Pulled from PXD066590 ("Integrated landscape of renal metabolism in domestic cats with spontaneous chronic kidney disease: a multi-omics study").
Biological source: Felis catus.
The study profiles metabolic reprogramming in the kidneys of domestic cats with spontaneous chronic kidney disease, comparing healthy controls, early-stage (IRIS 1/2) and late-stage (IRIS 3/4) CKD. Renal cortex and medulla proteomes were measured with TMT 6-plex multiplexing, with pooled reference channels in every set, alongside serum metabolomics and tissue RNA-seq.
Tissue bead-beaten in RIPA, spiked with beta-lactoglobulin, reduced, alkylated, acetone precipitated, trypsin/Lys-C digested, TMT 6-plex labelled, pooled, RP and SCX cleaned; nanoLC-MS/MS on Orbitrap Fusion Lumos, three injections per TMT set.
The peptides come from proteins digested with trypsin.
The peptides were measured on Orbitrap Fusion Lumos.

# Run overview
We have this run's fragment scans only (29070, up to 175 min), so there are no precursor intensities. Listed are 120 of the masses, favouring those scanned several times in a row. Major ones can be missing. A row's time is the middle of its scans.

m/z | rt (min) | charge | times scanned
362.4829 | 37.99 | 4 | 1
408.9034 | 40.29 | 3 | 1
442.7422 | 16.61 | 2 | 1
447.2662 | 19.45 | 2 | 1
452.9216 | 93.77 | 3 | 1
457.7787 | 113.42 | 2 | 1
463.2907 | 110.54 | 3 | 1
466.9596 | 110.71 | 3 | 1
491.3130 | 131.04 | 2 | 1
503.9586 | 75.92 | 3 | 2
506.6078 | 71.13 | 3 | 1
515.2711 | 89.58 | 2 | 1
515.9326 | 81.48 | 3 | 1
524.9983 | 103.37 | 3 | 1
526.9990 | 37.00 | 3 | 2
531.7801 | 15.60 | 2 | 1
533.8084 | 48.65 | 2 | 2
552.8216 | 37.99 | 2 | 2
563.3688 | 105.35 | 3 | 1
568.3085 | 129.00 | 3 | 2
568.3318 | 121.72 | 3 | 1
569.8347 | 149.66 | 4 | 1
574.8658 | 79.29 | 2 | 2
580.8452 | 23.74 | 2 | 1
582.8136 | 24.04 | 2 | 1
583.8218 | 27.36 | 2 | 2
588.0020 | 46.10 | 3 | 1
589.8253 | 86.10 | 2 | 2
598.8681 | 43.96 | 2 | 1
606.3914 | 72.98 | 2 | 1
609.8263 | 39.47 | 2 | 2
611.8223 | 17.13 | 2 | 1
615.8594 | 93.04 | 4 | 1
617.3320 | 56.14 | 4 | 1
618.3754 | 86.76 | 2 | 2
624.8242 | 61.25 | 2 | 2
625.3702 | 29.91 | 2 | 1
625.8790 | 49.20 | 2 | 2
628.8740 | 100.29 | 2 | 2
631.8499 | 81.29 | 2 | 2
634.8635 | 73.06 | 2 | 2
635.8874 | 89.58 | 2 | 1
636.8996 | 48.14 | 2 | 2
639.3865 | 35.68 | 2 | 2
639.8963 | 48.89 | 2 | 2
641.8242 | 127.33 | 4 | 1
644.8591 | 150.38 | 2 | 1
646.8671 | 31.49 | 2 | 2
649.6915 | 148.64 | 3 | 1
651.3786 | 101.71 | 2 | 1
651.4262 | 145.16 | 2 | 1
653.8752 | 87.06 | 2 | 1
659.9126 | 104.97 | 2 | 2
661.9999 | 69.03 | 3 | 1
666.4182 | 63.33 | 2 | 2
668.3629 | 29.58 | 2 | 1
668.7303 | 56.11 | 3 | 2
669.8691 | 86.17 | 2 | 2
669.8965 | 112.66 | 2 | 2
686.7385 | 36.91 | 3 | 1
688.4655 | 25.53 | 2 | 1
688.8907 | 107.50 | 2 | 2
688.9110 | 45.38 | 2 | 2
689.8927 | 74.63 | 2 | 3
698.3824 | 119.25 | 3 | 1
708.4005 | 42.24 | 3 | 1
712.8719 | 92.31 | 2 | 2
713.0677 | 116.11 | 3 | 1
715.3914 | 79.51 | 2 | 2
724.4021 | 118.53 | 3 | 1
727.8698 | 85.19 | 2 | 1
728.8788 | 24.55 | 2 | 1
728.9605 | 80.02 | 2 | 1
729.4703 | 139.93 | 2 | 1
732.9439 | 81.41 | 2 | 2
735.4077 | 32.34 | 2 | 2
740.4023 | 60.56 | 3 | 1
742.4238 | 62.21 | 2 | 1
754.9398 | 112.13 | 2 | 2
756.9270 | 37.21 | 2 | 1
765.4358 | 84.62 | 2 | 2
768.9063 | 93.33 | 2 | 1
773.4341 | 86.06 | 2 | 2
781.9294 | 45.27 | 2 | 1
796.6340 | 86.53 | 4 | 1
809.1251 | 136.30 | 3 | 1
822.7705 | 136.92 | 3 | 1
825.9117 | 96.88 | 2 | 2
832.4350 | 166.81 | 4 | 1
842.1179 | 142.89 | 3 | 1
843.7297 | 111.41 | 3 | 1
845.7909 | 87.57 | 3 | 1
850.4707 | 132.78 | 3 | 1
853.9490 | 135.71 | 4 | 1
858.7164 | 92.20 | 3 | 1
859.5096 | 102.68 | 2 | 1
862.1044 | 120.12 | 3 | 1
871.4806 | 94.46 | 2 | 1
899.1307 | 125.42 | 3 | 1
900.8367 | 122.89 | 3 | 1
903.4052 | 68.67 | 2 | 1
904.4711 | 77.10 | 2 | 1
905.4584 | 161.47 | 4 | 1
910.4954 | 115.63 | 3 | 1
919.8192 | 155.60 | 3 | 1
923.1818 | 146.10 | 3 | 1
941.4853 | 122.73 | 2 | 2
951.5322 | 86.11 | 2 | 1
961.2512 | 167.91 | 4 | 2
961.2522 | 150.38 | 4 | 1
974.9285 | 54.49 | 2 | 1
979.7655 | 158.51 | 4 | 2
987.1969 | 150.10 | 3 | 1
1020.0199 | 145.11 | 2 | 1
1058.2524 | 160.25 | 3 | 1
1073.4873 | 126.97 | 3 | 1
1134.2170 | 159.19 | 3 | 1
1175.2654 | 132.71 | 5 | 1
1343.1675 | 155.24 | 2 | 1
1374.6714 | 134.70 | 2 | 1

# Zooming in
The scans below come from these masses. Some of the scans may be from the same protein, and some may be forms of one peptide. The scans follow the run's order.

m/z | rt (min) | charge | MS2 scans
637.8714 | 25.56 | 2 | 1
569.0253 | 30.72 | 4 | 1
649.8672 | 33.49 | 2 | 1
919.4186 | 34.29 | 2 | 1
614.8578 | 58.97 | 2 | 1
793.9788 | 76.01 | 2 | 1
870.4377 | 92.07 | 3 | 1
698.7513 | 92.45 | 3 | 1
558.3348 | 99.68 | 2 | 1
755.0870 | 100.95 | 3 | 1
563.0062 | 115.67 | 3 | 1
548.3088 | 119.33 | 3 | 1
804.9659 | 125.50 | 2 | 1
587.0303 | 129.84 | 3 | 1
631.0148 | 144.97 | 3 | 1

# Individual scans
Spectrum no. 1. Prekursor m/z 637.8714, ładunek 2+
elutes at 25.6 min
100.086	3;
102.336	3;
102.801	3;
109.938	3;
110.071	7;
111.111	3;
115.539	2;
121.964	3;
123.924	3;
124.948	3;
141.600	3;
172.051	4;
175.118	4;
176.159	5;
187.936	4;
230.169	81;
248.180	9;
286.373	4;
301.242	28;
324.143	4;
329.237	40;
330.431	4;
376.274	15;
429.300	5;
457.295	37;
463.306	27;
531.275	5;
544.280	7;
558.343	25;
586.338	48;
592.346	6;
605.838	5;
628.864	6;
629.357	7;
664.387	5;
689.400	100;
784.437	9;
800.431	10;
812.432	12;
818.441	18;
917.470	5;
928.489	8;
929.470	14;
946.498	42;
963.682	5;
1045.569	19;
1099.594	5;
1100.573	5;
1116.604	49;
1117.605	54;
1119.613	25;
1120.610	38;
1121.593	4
Best candidate: [TMT6plex]-VQEPESK[TMT6plex] (secure, 99%)
From: Amine oxidase (MAOA, A0ABI7VU70)
Explained peaks: y(1) 376.274, y(2) 463.306, y(3) 592.346, y(4) 689.400, y(5) 818.441, y(6) 946.498, b(1) 329.237, b(2) 457.295, b(3) 586.338, b(5) 812.432, y(5)-H2O 800.431, y(6)-H2O 928.489, y(6)-NH3 929.470, a(1) 301.242, a(2) 429.300, a(3) 558.343, a(5) 784.437, precursor-H2O(2+) 628.864, precursor-NH3(2+) 629.357, intact tag 230.169

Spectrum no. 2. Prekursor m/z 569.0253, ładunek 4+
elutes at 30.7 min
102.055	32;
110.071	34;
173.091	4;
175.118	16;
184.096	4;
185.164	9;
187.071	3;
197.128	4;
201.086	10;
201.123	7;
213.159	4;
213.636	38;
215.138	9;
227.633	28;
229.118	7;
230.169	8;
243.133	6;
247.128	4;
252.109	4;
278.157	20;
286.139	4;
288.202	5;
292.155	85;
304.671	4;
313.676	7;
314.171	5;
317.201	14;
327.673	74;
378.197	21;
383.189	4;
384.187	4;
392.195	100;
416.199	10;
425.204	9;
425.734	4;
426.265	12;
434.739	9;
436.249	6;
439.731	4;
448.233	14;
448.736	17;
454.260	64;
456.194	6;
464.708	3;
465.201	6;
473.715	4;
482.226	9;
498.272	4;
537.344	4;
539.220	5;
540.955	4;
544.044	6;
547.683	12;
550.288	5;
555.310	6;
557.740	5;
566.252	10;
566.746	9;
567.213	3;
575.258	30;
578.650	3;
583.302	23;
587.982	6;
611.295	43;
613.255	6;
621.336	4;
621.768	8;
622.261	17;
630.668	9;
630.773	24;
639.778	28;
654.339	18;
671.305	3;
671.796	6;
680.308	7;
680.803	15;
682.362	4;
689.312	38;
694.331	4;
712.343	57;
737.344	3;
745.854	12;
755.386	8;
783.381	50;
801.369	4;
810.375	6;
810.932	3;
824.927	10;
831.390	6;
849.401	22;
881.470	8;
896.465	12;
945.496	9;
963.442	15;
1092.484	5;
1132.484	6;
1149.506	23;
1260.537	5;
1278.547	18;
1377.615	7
Best candidate: [TMT6plex]-SHEAEIVEGENHTYC[Carbamidomethyl]IR (secure, 99%)
From: Calponin-homology (CH) domain-containing protein (FLNA, A0ABI7VSR4)
Explained peaks: y(1) 175.118, y(2) 288.202, y(3) 448.233, y(4) 611.295, y(5) 712.343, y(6) 849.401, y(6)(2+) 425.204, y(7) 963.442, y(7)(2+) 482.226, y(8) 1092.484, y(9) 1149.506, y(9)(2+) 575.258, y(10) 1278.547, y(10)(2+) 639.778, y(11) 1377.615, y(11)(2+) 689.312, y(12)(2+) 745.854, y(13)(2+) 810.375, b(1) 317.201, b(2) 454.260, b(2)(2+) 227.633, b(3) 583.302, b(3)(2+) 292.155, b(4) 654.339, b(4)(2+) 327.673, b(5) 783.381, b(5)(2+) 392.195, b(6) 896.465, b(6)(2+) 448.736, b(7)(2+) 498.272, y(5)-H2O 694.331, y(6)-H2O 831.390, y(6)-H2O(2+) 416.199, y(7)-NH3(2+) 473.715, y(9)-NH3 1132.484, y(9)-H2O(2+) 566.252, y(9)-NH3(2+) 566.746, y(10)-H2O 1260.537, y(10)-H2O(2+) 630.773, y(11)-H2O(2+) 680.308, y(11)-NH3(2+) 680.803, y(12)-NH3(2+) 737.344, y(13)-H2O(2+) 801.369, b(2)-H2O 436.249, b(5)-H2O(2+) 383.189, b(6)-H2O(2+) 439.731, a(2) 426.265, a(3) 555.310, a(5) 755.386, internal-EA-CO 173.091, internal-IV-CO 185.164, internal-EG 187.071, internal-EA 201.086, internal-VE-CO 201.123, internal-IV 213.159, internal-EI-CO 215.138, internal-VE 229.118, internal-EI 243.133, internal-NH 252.109, internal-VEG 286.139, internal-AEI 314.171, Imm-E 102.055, Imm-H 110.071, intact tag 230.169

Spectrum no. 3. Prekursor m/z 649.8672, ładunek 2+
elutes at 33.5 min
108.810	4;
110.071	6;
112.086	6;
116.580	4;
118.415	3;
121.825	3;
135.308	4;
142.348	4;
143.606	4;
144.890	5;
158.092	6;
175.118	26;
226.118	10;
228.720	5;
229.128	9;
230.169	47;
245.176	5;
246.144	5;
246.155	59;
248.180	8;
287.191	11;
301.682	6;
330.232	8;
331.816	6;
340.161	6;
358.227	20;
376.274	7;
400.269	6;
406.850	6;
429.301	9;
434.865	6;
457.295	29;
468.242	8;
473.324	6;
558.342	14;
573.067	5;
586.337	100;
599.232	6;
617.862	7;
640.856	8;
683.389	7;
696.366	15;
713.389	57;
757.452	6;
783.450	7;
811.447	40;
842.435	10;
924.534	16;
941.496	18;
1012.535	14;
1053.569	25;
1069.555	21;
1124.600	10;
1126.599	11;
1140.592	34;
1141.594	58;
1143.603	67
Best candidate: [TMT6plex]-GAVEPQLEAR (secure, 99%)
From: Calponin-homology (CH) domain-containing protein (FLNA, A0ABI7VSR4)
Explained peaks: y(1) 175.118, y(2) 246.155, y(6) 713.389, y(7) 842.435, y(8) 941.496, y(9) 1012.535, b(1) 287.191, b(2) 358.227, b(3) 457.295, b(4) 586.337, b(5) 683.389, b(6) 811.447, b(7) 924.534, b(8) 1053.569, b(9) 1124.600, y(1)-NH3 158.092, y(2)-NH3 229.128, y(6)-NH3 696.366, a(2) 330.232, a(3) 429.301, a(4) 558.342, a(6) 783.450, precursor-H2O(2+) 640.856, internal-PQ 226.118, internal-EPQL 468.242, Imm-R-NH3 112.086, intact tag 230.169

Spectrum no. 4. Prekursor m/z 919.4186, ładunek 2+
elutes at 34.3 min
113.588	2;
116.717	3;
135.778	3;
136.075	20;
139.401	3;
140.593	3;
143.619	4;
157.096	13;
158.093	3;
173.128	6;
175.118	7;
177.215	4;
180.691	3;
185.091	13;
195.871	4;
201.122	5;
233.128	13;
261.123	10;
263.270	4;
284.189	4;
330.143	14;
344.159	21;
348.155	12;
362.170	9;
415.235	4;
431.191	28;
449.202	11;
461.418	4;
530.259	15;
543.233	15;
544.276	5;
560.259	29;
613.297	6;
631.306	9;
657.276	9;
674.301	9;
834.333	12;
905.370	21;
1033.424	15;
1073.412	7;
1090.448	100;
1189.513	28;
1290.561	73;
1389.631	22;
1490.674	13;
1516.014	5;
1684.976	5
Best candidate: SPYTVTVGQAC[Carbamidomethyl]NPGAC[Carbamidomethyl]R (secure, 99%)
From: Calponin-homology (CH) domain-containing protein (FLNA, A0ABI7VSR4)
Explained peaks: y(1) 175.118, y(5) 560.259, y(6) 674.301, y(7) 834.333, y(8) 905.370, y(9) 1033.424, y(10) 1090.448, y(11) 1189.513, y(12) 1290.561, y(13) 1389.631, y(14) 1490.674, b(2) 185.091, b(3) 348.155, b(4) 449.202, y(1)-NH3 158.093, y(5)-NH3 543.233, y(6)-NH3 657.276, y(10)-NH3 1073.412, b(3)-H2O 330.143, b(4)-H2O 431.191, b(5)-H2O 530.259, b(6)-H2O 631.306, a(2) 157.096, internal-TV-CO 173.128, internal-TV 201.122, internal-PY-CO 233.128, internal-PY 261.123, internal-PYT-H2O 344.159, internal-PYT 362.170, Imm-Y 136.075

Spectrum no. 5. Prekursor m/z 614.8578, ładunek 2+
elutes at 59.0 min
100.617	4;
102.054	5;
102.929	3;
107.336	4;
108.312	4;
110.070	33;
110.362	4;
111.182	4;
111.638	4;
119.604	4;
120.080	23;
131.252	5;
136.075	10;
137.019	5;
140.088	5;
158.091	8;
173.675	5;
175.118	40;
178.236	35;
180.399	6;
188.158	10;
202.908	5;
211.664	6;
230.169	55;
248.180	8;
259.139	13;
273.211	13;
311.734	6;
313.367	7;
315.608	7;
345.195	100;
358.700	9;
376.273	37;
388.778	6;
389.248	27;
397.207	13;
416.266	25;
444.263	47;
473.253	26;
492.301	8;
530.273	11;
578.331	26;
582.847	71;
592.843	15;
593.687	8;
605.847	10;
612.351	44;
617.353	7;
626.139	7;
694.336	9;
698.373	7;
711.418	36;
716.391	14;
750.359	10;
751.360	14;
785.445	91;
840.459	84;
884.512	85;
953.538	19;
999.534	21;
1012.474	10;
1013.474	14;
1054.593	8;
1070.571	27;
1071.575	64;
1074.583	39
Best candidate: [TMT6plex]-DVPAVEITR (secure, 99%)
From: Amine oxidase (MAOA, A0ABI7VU70)
Explained peaks: y(1) 175.118, y(3) 389.248, y(5) 617.353, y(7) 785.445, y(8) 884.512, b(1) 345.195, b(2) 444.263, b(4) 612.351, b(5) 711.418, b(6) 840.459, b(7) 953.538, b(8) 1054.593, y(1)-NH3 158.091, y(2)-NH3 259.139, a(2) 416.266, precursor-H2O(2+) 605.847, internal-PAVE 397.207, Imm-E 102.054, intact tag 230.169

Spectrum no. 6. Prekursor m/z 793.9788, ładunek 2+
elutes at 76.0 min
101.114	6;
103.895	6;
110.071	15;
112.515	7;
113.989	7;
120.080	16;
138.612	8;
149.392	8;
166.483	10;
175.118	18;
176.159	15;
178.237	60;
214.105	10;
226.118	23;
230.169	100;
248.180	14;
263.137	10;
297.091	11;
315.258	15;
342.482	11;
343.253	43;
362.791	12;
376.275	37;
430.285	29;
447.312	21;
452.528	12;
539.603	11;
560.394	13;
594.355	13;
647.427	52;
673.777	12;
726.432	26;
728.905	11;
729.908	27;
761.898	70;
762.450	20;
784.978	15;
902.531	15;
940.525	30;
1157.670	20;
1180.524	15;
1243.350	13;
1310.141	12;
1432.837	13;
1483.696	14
Best candidate: [TMT6plex]-LSPQAVN[Deamidated]SIAK[TMT6plex] (secure, 99%)
From: EF-hand domain-containing protein (SRI, A0ABI7WBZ3)
Explained peaks: y(1) 376.275, y(2) 447.312, y(3) 560.394, y(4) 647.427, y(5) 762.450, y(9) 1157.670, b(1) 343.253, b(2) 430.285, b(5) 726.432, b(7) 940.525, a(1) 315.258, precursor-H2O(2+) 784.978, intact tag 230.169

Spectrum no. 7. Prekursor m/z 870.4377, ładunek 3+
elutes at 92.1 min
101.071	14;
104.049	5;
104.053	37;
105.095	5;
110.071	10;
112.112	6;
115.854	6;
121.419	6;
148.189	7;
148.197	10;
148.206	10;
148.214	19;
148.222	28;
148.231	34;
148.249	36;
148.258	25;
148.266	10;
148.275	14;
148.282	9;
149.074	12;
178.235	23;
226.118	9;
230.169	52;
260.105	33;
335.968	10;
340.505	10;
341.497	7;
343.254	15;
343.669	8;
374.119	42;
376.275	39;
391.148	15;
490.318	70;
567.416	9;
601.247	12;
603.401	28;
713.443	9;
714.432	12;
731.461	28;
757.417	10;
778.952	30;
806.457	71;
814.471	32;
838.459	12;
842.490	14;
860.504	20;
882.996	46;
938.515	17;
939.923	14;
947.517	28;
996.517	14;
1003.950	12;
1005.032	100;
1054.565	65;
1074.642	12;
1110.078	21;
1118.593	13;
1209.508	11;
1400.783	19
Best candidate: none found

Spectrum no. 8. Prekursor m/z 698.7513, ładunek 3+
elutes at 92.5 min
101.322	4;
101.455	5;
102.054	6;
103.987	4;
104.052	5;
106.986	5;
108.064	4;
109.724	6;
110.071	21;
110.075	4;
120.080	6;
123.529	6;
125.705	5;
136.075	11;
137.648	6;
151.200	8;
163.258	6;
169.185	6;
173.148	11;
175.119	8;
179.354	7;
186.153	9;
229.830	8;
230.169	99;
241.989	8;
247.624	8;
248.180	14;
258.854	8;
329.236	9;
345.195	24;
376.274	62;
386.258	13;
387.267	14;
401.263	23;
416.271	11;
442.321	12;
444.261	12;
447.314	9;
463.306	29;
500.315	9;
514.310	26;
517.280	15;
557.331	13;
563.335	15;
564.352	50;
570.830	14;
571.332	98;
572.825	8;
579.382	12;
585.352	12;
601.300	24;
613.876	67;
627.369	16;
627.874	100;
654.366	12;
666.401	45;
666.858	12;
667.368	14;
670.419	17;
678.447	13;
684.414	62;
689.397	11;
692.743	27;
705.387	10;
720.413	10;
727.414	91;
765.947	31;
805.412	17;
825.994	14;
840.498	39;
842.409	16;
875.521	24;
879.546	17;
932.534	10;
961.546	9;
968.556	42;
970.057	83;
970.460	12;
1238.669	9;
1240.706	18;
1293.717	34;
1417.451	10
Best candidate: [TMT6plex]-DVK[TMT6plex]PENLLYTSK[TMT6plex] (secure, 99%)
From: Protein kinase domain-containing protein (MAPKAPK2, A0ABI7W6G2)
Explained peaks: y(1) 376.274, y(2) 463.306, y(3) 564.352, y(4) 727.414, y(5) 840.498, y(9) 1293.717, y(10)(2+) 825.994, y(11)(2+) 875.521, b(1) 345.195, b(2) 444.261, b(3)(2+) 401.263, b(5)(2+) 514.310, b(6)(2+) 571.332, b(7)(2+) 627.874, b(8)(2+) 684.414, b(9)(2+) 765.947, a(2) 416.271, precursor-H2O(3+) 692.743, Imm-E 102.054, Imm-Y 136.075, intact tag 230.169

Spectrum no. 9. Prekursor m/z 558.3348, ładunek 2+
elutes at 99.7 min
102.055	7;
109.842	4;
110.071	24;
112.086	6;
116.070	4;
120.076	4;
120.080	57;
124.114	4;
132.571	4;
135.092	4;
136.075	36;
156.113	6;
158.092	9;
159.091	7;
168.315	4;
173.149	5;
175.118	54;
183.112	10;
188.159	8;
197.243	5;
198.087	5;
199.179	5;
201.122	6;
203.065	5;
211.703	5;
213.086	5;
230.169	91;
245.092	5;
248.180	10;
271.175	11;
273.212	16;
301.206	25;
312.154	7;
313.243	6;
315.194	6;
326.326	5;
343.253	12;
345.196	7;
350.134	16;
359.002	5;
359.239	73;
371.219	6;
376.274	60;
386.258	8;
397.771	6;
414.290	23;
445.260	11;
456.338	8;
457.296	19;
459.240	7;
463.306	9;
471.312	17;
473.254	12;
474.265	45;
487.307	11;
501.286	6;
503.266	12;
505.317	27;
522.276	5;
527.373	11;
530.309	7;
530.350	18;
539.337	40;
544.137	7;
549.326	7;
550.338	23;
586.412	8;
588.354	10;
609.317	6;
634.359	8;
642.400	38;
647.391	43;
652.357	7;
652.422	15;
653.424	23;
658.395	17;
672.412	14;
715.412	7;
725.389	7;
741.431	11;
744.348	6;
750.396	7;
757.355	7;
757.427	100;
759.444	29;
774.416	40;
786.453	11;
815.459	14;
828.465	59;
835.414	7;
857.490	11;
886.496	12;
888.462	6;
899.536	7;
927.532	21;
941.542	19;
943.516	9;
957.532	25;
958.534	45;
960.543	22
Best candidate: [TMT6plex]-ALLDDALR (secure, 99%)
From: Multimerin 2 (MMRN2, A0ABI7WMI4)
Explained peaks: y(1) 175.118, y(3) 359.239, y(4) 474.265, y(7) 815.459, b(1) 301.206, b(2) 414.290, b(3) 527.373, b(4) 642.400, b(5) 757.427, b(6) 828.465, b(7) 941.542, y(1)-NH3 158.092, y(2)-NH3 271.175, a(1) 273.212, precursor-H2O(2+) 549.326, Imm-R-NH3 112.086, intact tag 230.169

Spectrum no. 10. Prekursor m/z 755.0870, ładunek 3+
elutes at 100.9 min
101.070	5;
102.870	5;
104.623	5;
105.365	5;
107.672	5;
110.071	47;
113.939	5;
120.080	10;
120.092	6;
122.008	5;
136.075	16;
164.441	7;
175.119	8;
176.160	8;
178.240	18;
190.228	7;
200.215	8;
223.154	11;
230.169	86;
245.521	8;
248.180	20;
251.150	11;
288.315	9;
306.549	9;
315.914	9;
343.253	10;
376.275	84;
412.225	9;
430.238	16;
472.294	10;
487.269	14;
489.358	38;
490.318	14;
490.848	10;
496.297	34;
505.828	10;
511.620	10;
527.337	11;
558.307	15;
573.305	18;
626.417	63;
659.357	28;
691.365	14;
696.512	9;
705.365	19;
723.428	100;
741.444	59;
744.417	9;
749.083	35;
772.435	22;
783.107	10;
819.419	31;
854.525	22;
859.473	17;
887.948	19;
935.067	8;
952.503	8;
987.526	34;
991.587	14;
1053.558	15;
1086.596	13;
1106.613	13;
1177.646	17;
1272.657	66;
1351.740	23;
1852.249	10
Best candidate: [TMT6plex]-QEATLSQVADHLDHIK[TMT6plex] (secure, 99%)
From: Dipeptidase (DPEP1, A0ABI7VQ74)
Explained peaks: y(1) 376.275, y(2) 489.358, y(3) 626.417, y(4) 741.444, y(5) 854.525, y(6) 991.587, y(6)(2+) 496.297, y(7) 1106.613, y(8) 1177.646, b(2) 487.269, b(3) 558.307, b(4) 659.357, b(5) 772.435, b(6) 859.473, b(7) 987.526, b(8) 1086.596, b(10) 1272.657, b(11)(2+) 705.365, b(13)(2+) 819.419, b(14)(2+) 887.948, y(4)-H2O 723.428, precursor-H2O(3+) 749.083, internal-HL-CO 223.154, internal-HL 251.150, Imm-Q 101.070, Imm-H 110.071, intact tag 230.169

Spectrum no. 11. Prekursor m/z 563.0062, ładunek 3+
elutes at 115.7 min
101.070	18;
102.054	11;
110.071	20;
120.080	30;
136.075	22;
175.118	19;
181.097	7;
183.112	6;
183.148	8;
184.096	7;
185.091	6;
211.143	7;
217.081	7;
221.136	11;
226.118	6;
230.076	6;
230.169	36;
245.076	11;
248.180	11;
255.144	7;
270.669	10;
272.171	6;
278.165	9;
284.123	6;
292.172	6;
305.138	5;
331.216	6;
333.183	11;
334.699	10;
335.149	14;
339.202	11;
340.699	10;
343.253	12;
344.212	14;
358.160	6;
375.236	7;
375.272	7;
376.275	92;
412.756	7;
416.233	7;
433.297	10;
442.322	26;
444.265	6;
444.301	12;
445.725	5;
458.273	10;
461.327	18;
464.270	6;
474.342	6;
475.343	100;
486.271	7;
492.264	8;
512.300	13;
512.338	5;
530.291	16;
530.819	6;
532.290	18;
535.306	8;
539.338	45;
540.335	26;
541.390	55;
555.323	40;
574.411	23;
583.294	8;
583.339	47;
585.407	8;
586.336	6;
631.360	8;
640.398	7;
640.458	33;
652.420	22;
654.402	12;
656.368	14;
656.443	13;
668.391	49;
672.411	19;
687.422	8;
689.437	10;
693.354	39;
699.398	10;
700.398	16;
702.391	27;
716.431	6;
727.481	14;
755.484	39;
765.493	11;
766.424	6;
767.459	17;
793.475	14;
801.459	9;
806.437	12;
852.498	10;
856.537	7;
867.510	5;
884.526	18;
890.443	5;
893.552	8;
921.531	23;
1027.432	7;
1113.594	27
Best candidate: [TMT6plex]-LVVVDENDVVK[TMT6plex] (secure, 99%)
From: 5'-AMP-activated protein kinase subunit gamma-1 (PRKAG1, A0ABI7Z8H6)
Explained peaks: y(1) 376.275, y(2) 475.343, y(3) 574.411, y(4) 689.437, b(1) 343.253, b(2) 442.322, b(3) 541.390, b(4) 640.458, b(5) 755.484, b(6) 884.526, b(8) 1113.594, y(4)-NH3 672.411, a(6) 856.537, Imm-E 102.054, intact tag 230.169

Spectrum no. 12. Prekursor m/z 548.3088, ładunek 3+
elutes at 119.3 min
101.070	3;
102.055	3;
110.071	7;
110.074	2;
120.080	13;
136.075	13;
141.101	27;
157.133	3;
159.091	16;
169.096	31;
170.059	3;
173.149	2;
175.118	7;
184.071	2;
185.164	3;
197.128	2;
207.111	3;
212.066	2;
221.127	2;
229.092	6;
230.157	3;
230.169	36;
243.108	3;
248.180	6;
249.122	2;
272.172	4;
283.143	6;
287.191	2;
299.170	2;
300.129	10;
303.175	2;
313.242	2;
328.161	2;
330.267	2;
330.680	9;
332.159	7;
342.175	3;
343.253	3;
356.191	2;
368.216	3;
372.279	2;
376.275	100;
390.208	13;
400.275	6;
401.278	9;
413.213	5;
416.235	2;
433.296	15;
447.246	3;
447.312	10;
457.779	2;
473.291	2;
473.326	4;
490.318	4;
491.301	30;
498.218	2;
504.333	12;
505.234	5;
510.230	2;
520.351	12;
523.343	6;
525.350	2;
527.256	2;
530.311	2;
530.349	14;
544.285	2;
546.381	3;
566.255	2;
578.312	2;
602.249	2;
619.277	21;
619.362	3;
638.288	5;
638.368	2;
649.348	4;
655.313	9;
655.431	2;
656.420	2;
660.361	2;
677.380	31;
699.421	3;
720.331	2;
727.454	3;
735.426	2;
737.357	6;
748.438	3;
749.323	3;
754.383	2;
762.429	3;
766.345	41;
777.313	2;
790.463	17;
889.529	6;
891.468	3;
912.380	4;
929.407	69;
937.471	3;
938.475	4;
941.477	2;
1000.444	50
Best candidate: NNALNQVVLWDK[TMT6plex] (secure, 99%)
From: Signal peptidase complex subunit 3 (SPCS3, A0ABI7VXF6)
Explained peaks: y(1) 376.275, y(2) 491.301, y(3) 677.380, y(4) 790.463, y(5) 889.529, b(2) 229.092, b(3) 300.129, b(4) 413.213, b(5) 527.256, b(6) 655.313, b(7) 754.383, y(2)-H2O 473.291, y(3)-NH3(2+) 330.680, b(2)-NH3 212.066, b(5)-NH3 510.230, b(6)-NH3 638.288, b(7)-NH3 737.357, internal-NAL 299.170, internal-NQV 342.175, internal-LNQ 356.191, Imm-Q 101.070, Imm-W 159.091, intact tag 230.169

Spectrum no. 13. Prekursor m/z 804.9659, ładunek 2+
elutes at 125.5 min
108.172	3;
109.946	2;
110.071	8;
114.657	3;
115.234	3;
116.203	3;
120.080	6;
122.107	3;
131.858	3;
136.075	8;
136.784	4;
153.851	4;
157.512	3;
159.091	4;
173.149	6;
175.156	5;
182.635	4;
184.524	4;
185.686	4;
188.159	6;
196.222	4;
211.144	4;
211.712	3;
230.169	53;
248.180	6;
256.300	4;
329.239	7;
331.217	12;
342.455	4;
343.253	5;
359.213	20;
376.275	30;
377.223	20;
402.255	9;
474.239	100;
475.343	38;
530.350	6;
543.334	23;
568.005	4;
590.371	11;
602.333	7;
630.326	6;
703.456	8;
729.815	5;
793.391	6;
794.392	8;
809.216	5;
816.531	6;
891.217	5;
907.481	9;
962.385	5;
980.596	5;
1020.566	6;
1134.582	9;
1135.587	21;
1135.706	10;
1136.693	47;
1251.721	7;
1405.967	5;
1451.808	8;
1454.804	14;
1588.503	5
Best candidate: [TMT6plex]-EN[Deamidated]GVYLIDVK[TMT6plex] (secure, 99%)
From: Calponin-homology (CH) domain-containing protein (FLNA, A0ABI7VSR4)
Explained peaks: y(1) 376.275, y(2) 475.343, y(3) 590.371, y(4) 703.456, y(5) 816.531, y(8) 1135.706, b(1) 359.213, b(2) 474.239, b(4) 630.326, b(5) 793.391, b(8) 1134.582, a(1) 331.217, a(4) 602.333, Imm-Y 136.075, intact tag 230.169

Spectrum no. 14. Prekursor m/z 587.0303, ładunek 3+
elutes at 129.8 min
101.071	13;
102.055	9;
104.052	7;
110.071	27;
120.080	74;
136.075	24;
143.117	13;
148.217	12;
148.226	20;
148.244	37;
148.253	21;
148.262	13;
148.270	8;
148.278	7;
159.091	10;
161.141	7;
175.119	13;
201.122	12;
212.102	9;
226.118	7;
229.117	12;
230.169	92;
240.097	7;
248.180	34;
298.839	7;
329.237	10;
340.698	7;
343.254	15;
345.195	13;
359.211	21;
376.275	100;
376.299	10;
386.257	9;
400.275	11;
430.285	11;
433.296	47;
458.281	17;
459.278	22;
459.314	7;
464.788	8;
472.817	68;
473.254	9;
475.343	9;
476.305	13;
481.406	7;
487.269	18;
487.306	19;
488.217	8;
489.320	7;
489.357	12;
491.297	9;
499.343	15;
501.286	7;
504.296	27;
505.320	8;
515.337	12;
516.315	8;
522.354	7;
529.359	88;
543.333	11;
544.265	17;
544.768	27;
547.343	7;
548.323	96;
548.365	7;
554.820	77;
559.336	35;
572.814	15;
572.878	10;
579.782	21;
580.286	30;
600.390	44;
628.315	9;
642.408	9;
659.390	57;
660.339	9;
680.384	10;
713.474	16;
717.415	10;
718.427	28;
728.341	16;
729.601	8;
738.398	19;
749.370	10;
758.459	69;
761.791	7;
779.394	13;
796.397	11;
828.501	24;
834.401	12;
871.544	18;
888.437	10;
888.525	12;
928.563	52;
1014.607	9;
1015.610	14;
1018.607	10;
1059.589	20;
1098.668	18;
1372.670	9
Best candidate: [TMT6plex]-VTTQVLGLGIN[Deamidated]GK[TMT6plex] (secure, 99%)
From: Protein kinase domain-containing protein (MAPKAPK2, A0ABI7W6G2)
Explained peaks: y(1) 376.275, y(2) 433.296, y(3) 548.323, y(5) 718.427, y(7) 888.525, b(1) 329.237, b(2) 430.285, b(4) 659.390, b(5) 758.459, b(6) 871.544, b(7) 928.563, b(9) 1098.668, Imm-Q 101.071, intact tag 230.169

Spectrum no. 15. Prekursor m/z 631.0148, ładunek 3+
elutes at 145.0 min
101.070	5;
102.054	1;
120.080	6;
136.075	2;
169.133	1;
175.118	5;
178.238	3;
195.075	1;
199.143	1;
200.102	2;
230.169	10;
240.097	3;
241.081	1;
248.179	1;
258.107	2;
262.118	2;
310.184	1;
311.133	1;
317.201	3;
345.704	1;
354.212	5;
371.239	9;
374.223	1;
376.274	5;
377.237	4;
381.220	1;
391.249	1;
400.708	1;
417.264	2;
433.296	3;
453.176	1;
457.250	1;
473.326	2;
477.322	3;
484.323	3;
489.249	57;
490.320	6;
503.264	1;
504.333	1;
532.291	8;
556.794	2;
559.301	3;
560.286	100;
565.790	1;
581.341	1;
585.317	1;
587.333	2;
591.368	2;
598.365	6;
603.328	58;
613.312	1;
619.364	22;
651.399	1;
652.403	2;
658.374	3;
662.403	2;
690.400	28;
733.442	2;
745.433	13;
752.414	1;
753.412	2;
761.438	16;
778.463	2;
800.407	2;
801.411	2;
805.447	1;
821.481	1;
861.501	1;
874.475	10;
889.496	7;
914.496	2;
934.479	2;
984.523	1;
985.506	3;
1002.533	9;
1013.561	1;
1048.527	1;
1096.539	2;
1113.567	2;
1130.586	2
Best candidate: [TMT6plex]-FLEAAQQEFNLPVR (secure, 99%)
From: GDP-mannose pyrophosphorylase A (GMPPA, A0ABI7ZGH5)
Explained peaks: y(1) 175.118, y(3) 371.239, y(4) 484.323, y(5) 598.365, y(6) 745.433, y(7) 874.475, y(8) 1002.533, y(9) 1130.586, b(1) 377.237, b(2) 490.320, b(3) 619.364, b(4) 690.400, b(5) 761.438, b(6) 889.496, y(3)-NH3 354.212, y(5)-NH3 581.341, y(8)-H2O 984.523, y(8)-NH3 985.506, y(9)-NH3 1113.567, y(9)-H2O(2+) 556.794, a(3) 591.368, a(4) 662.403, a(5) 733.442, a(6) 861.501, Imm-Q 101.070, Imm-E 102.054, Imm-F 120.080, intact tag 230.169

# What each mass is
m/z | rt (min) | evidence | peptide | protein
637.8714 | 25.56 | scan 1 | [TMT6plex]-VQEPESK[TMT6plex] | MAOA
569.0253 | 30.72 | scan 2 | [TMT6plex]-SHEAEIVEGENHTYC[Carbamidomethyl]IR | FLNA
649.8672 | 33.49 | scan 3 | [TMT6plex]-GAVEPQLEAR | FLNA
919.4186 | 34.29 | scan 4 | SPYTVTVGQAC[Carbamidomethyl]NPGAC[Carbamidomethyl]R | FLNA
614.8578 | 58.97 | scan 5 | [TMT6plex]-DVPAVEITR | MAOA
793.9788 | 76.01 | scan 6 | [TMT6plex]-LSPQAVN[Deamidated]SIAK[TMT6plex] | SRI
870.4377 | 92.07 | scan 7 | unassigned | -
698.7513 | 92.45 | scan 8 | [TMT6plex]-DVK[TMT6plex]PENLLYTSK[TMT6plex] | MAPKAPK2
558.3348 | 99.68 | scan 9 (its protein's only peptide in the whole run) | [TMT6plex]-ALLDDALR | MMRN2 (rests on one peptide)
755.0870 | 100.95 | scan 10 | [TMT6plex]-QEATLSQVADHLDHIK[TMT6plex] | DPEP1
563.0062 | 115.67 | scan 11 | [TMT6plex]-LVVVDENDVVK[TMT6plex] | PRKAG1
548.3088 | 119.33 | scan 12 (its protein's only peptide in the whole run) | NNALNQVVLWDK[TMT6plex] | SPCS3 (rests on one peptide)
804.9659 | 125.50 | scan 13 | [TMT6plex]-EN[Deamidated]GVYLIDVK[TMT6plex] | FLNA
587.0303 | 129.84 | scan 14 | [TMT6plex]-VTTQVLGLGIN[Deamidated]GK[TMT6plex] | MAPKAPK2
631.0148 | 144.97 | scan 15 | [TMT6plex]-FLEAAQQEFNLPVR | GMPPA

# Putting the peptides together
- Scans 1 and 5: 2 peptides of Amine oxidase (MAOA, A0ABI7VU70). These scans cover residues 1072-1078 and 1131-1139 of its 1178 residues.
- Scans 2, 3, 4 and 13: 4 peptides of Calponin-homology (CH) domain-containing protein (FLNA, A0ABI7VSR4). These scans cover residues 428-437, 468-484, 2185-2201 and 2396-2405 of its 2647 residues.
- Scans 8 and 14: 2 peptides of Protein kinase domain-containing protein (MAPKAPK2, A0ABI7W6G2). These scans cover residues 67-79 and 188-199 of its 375 residues.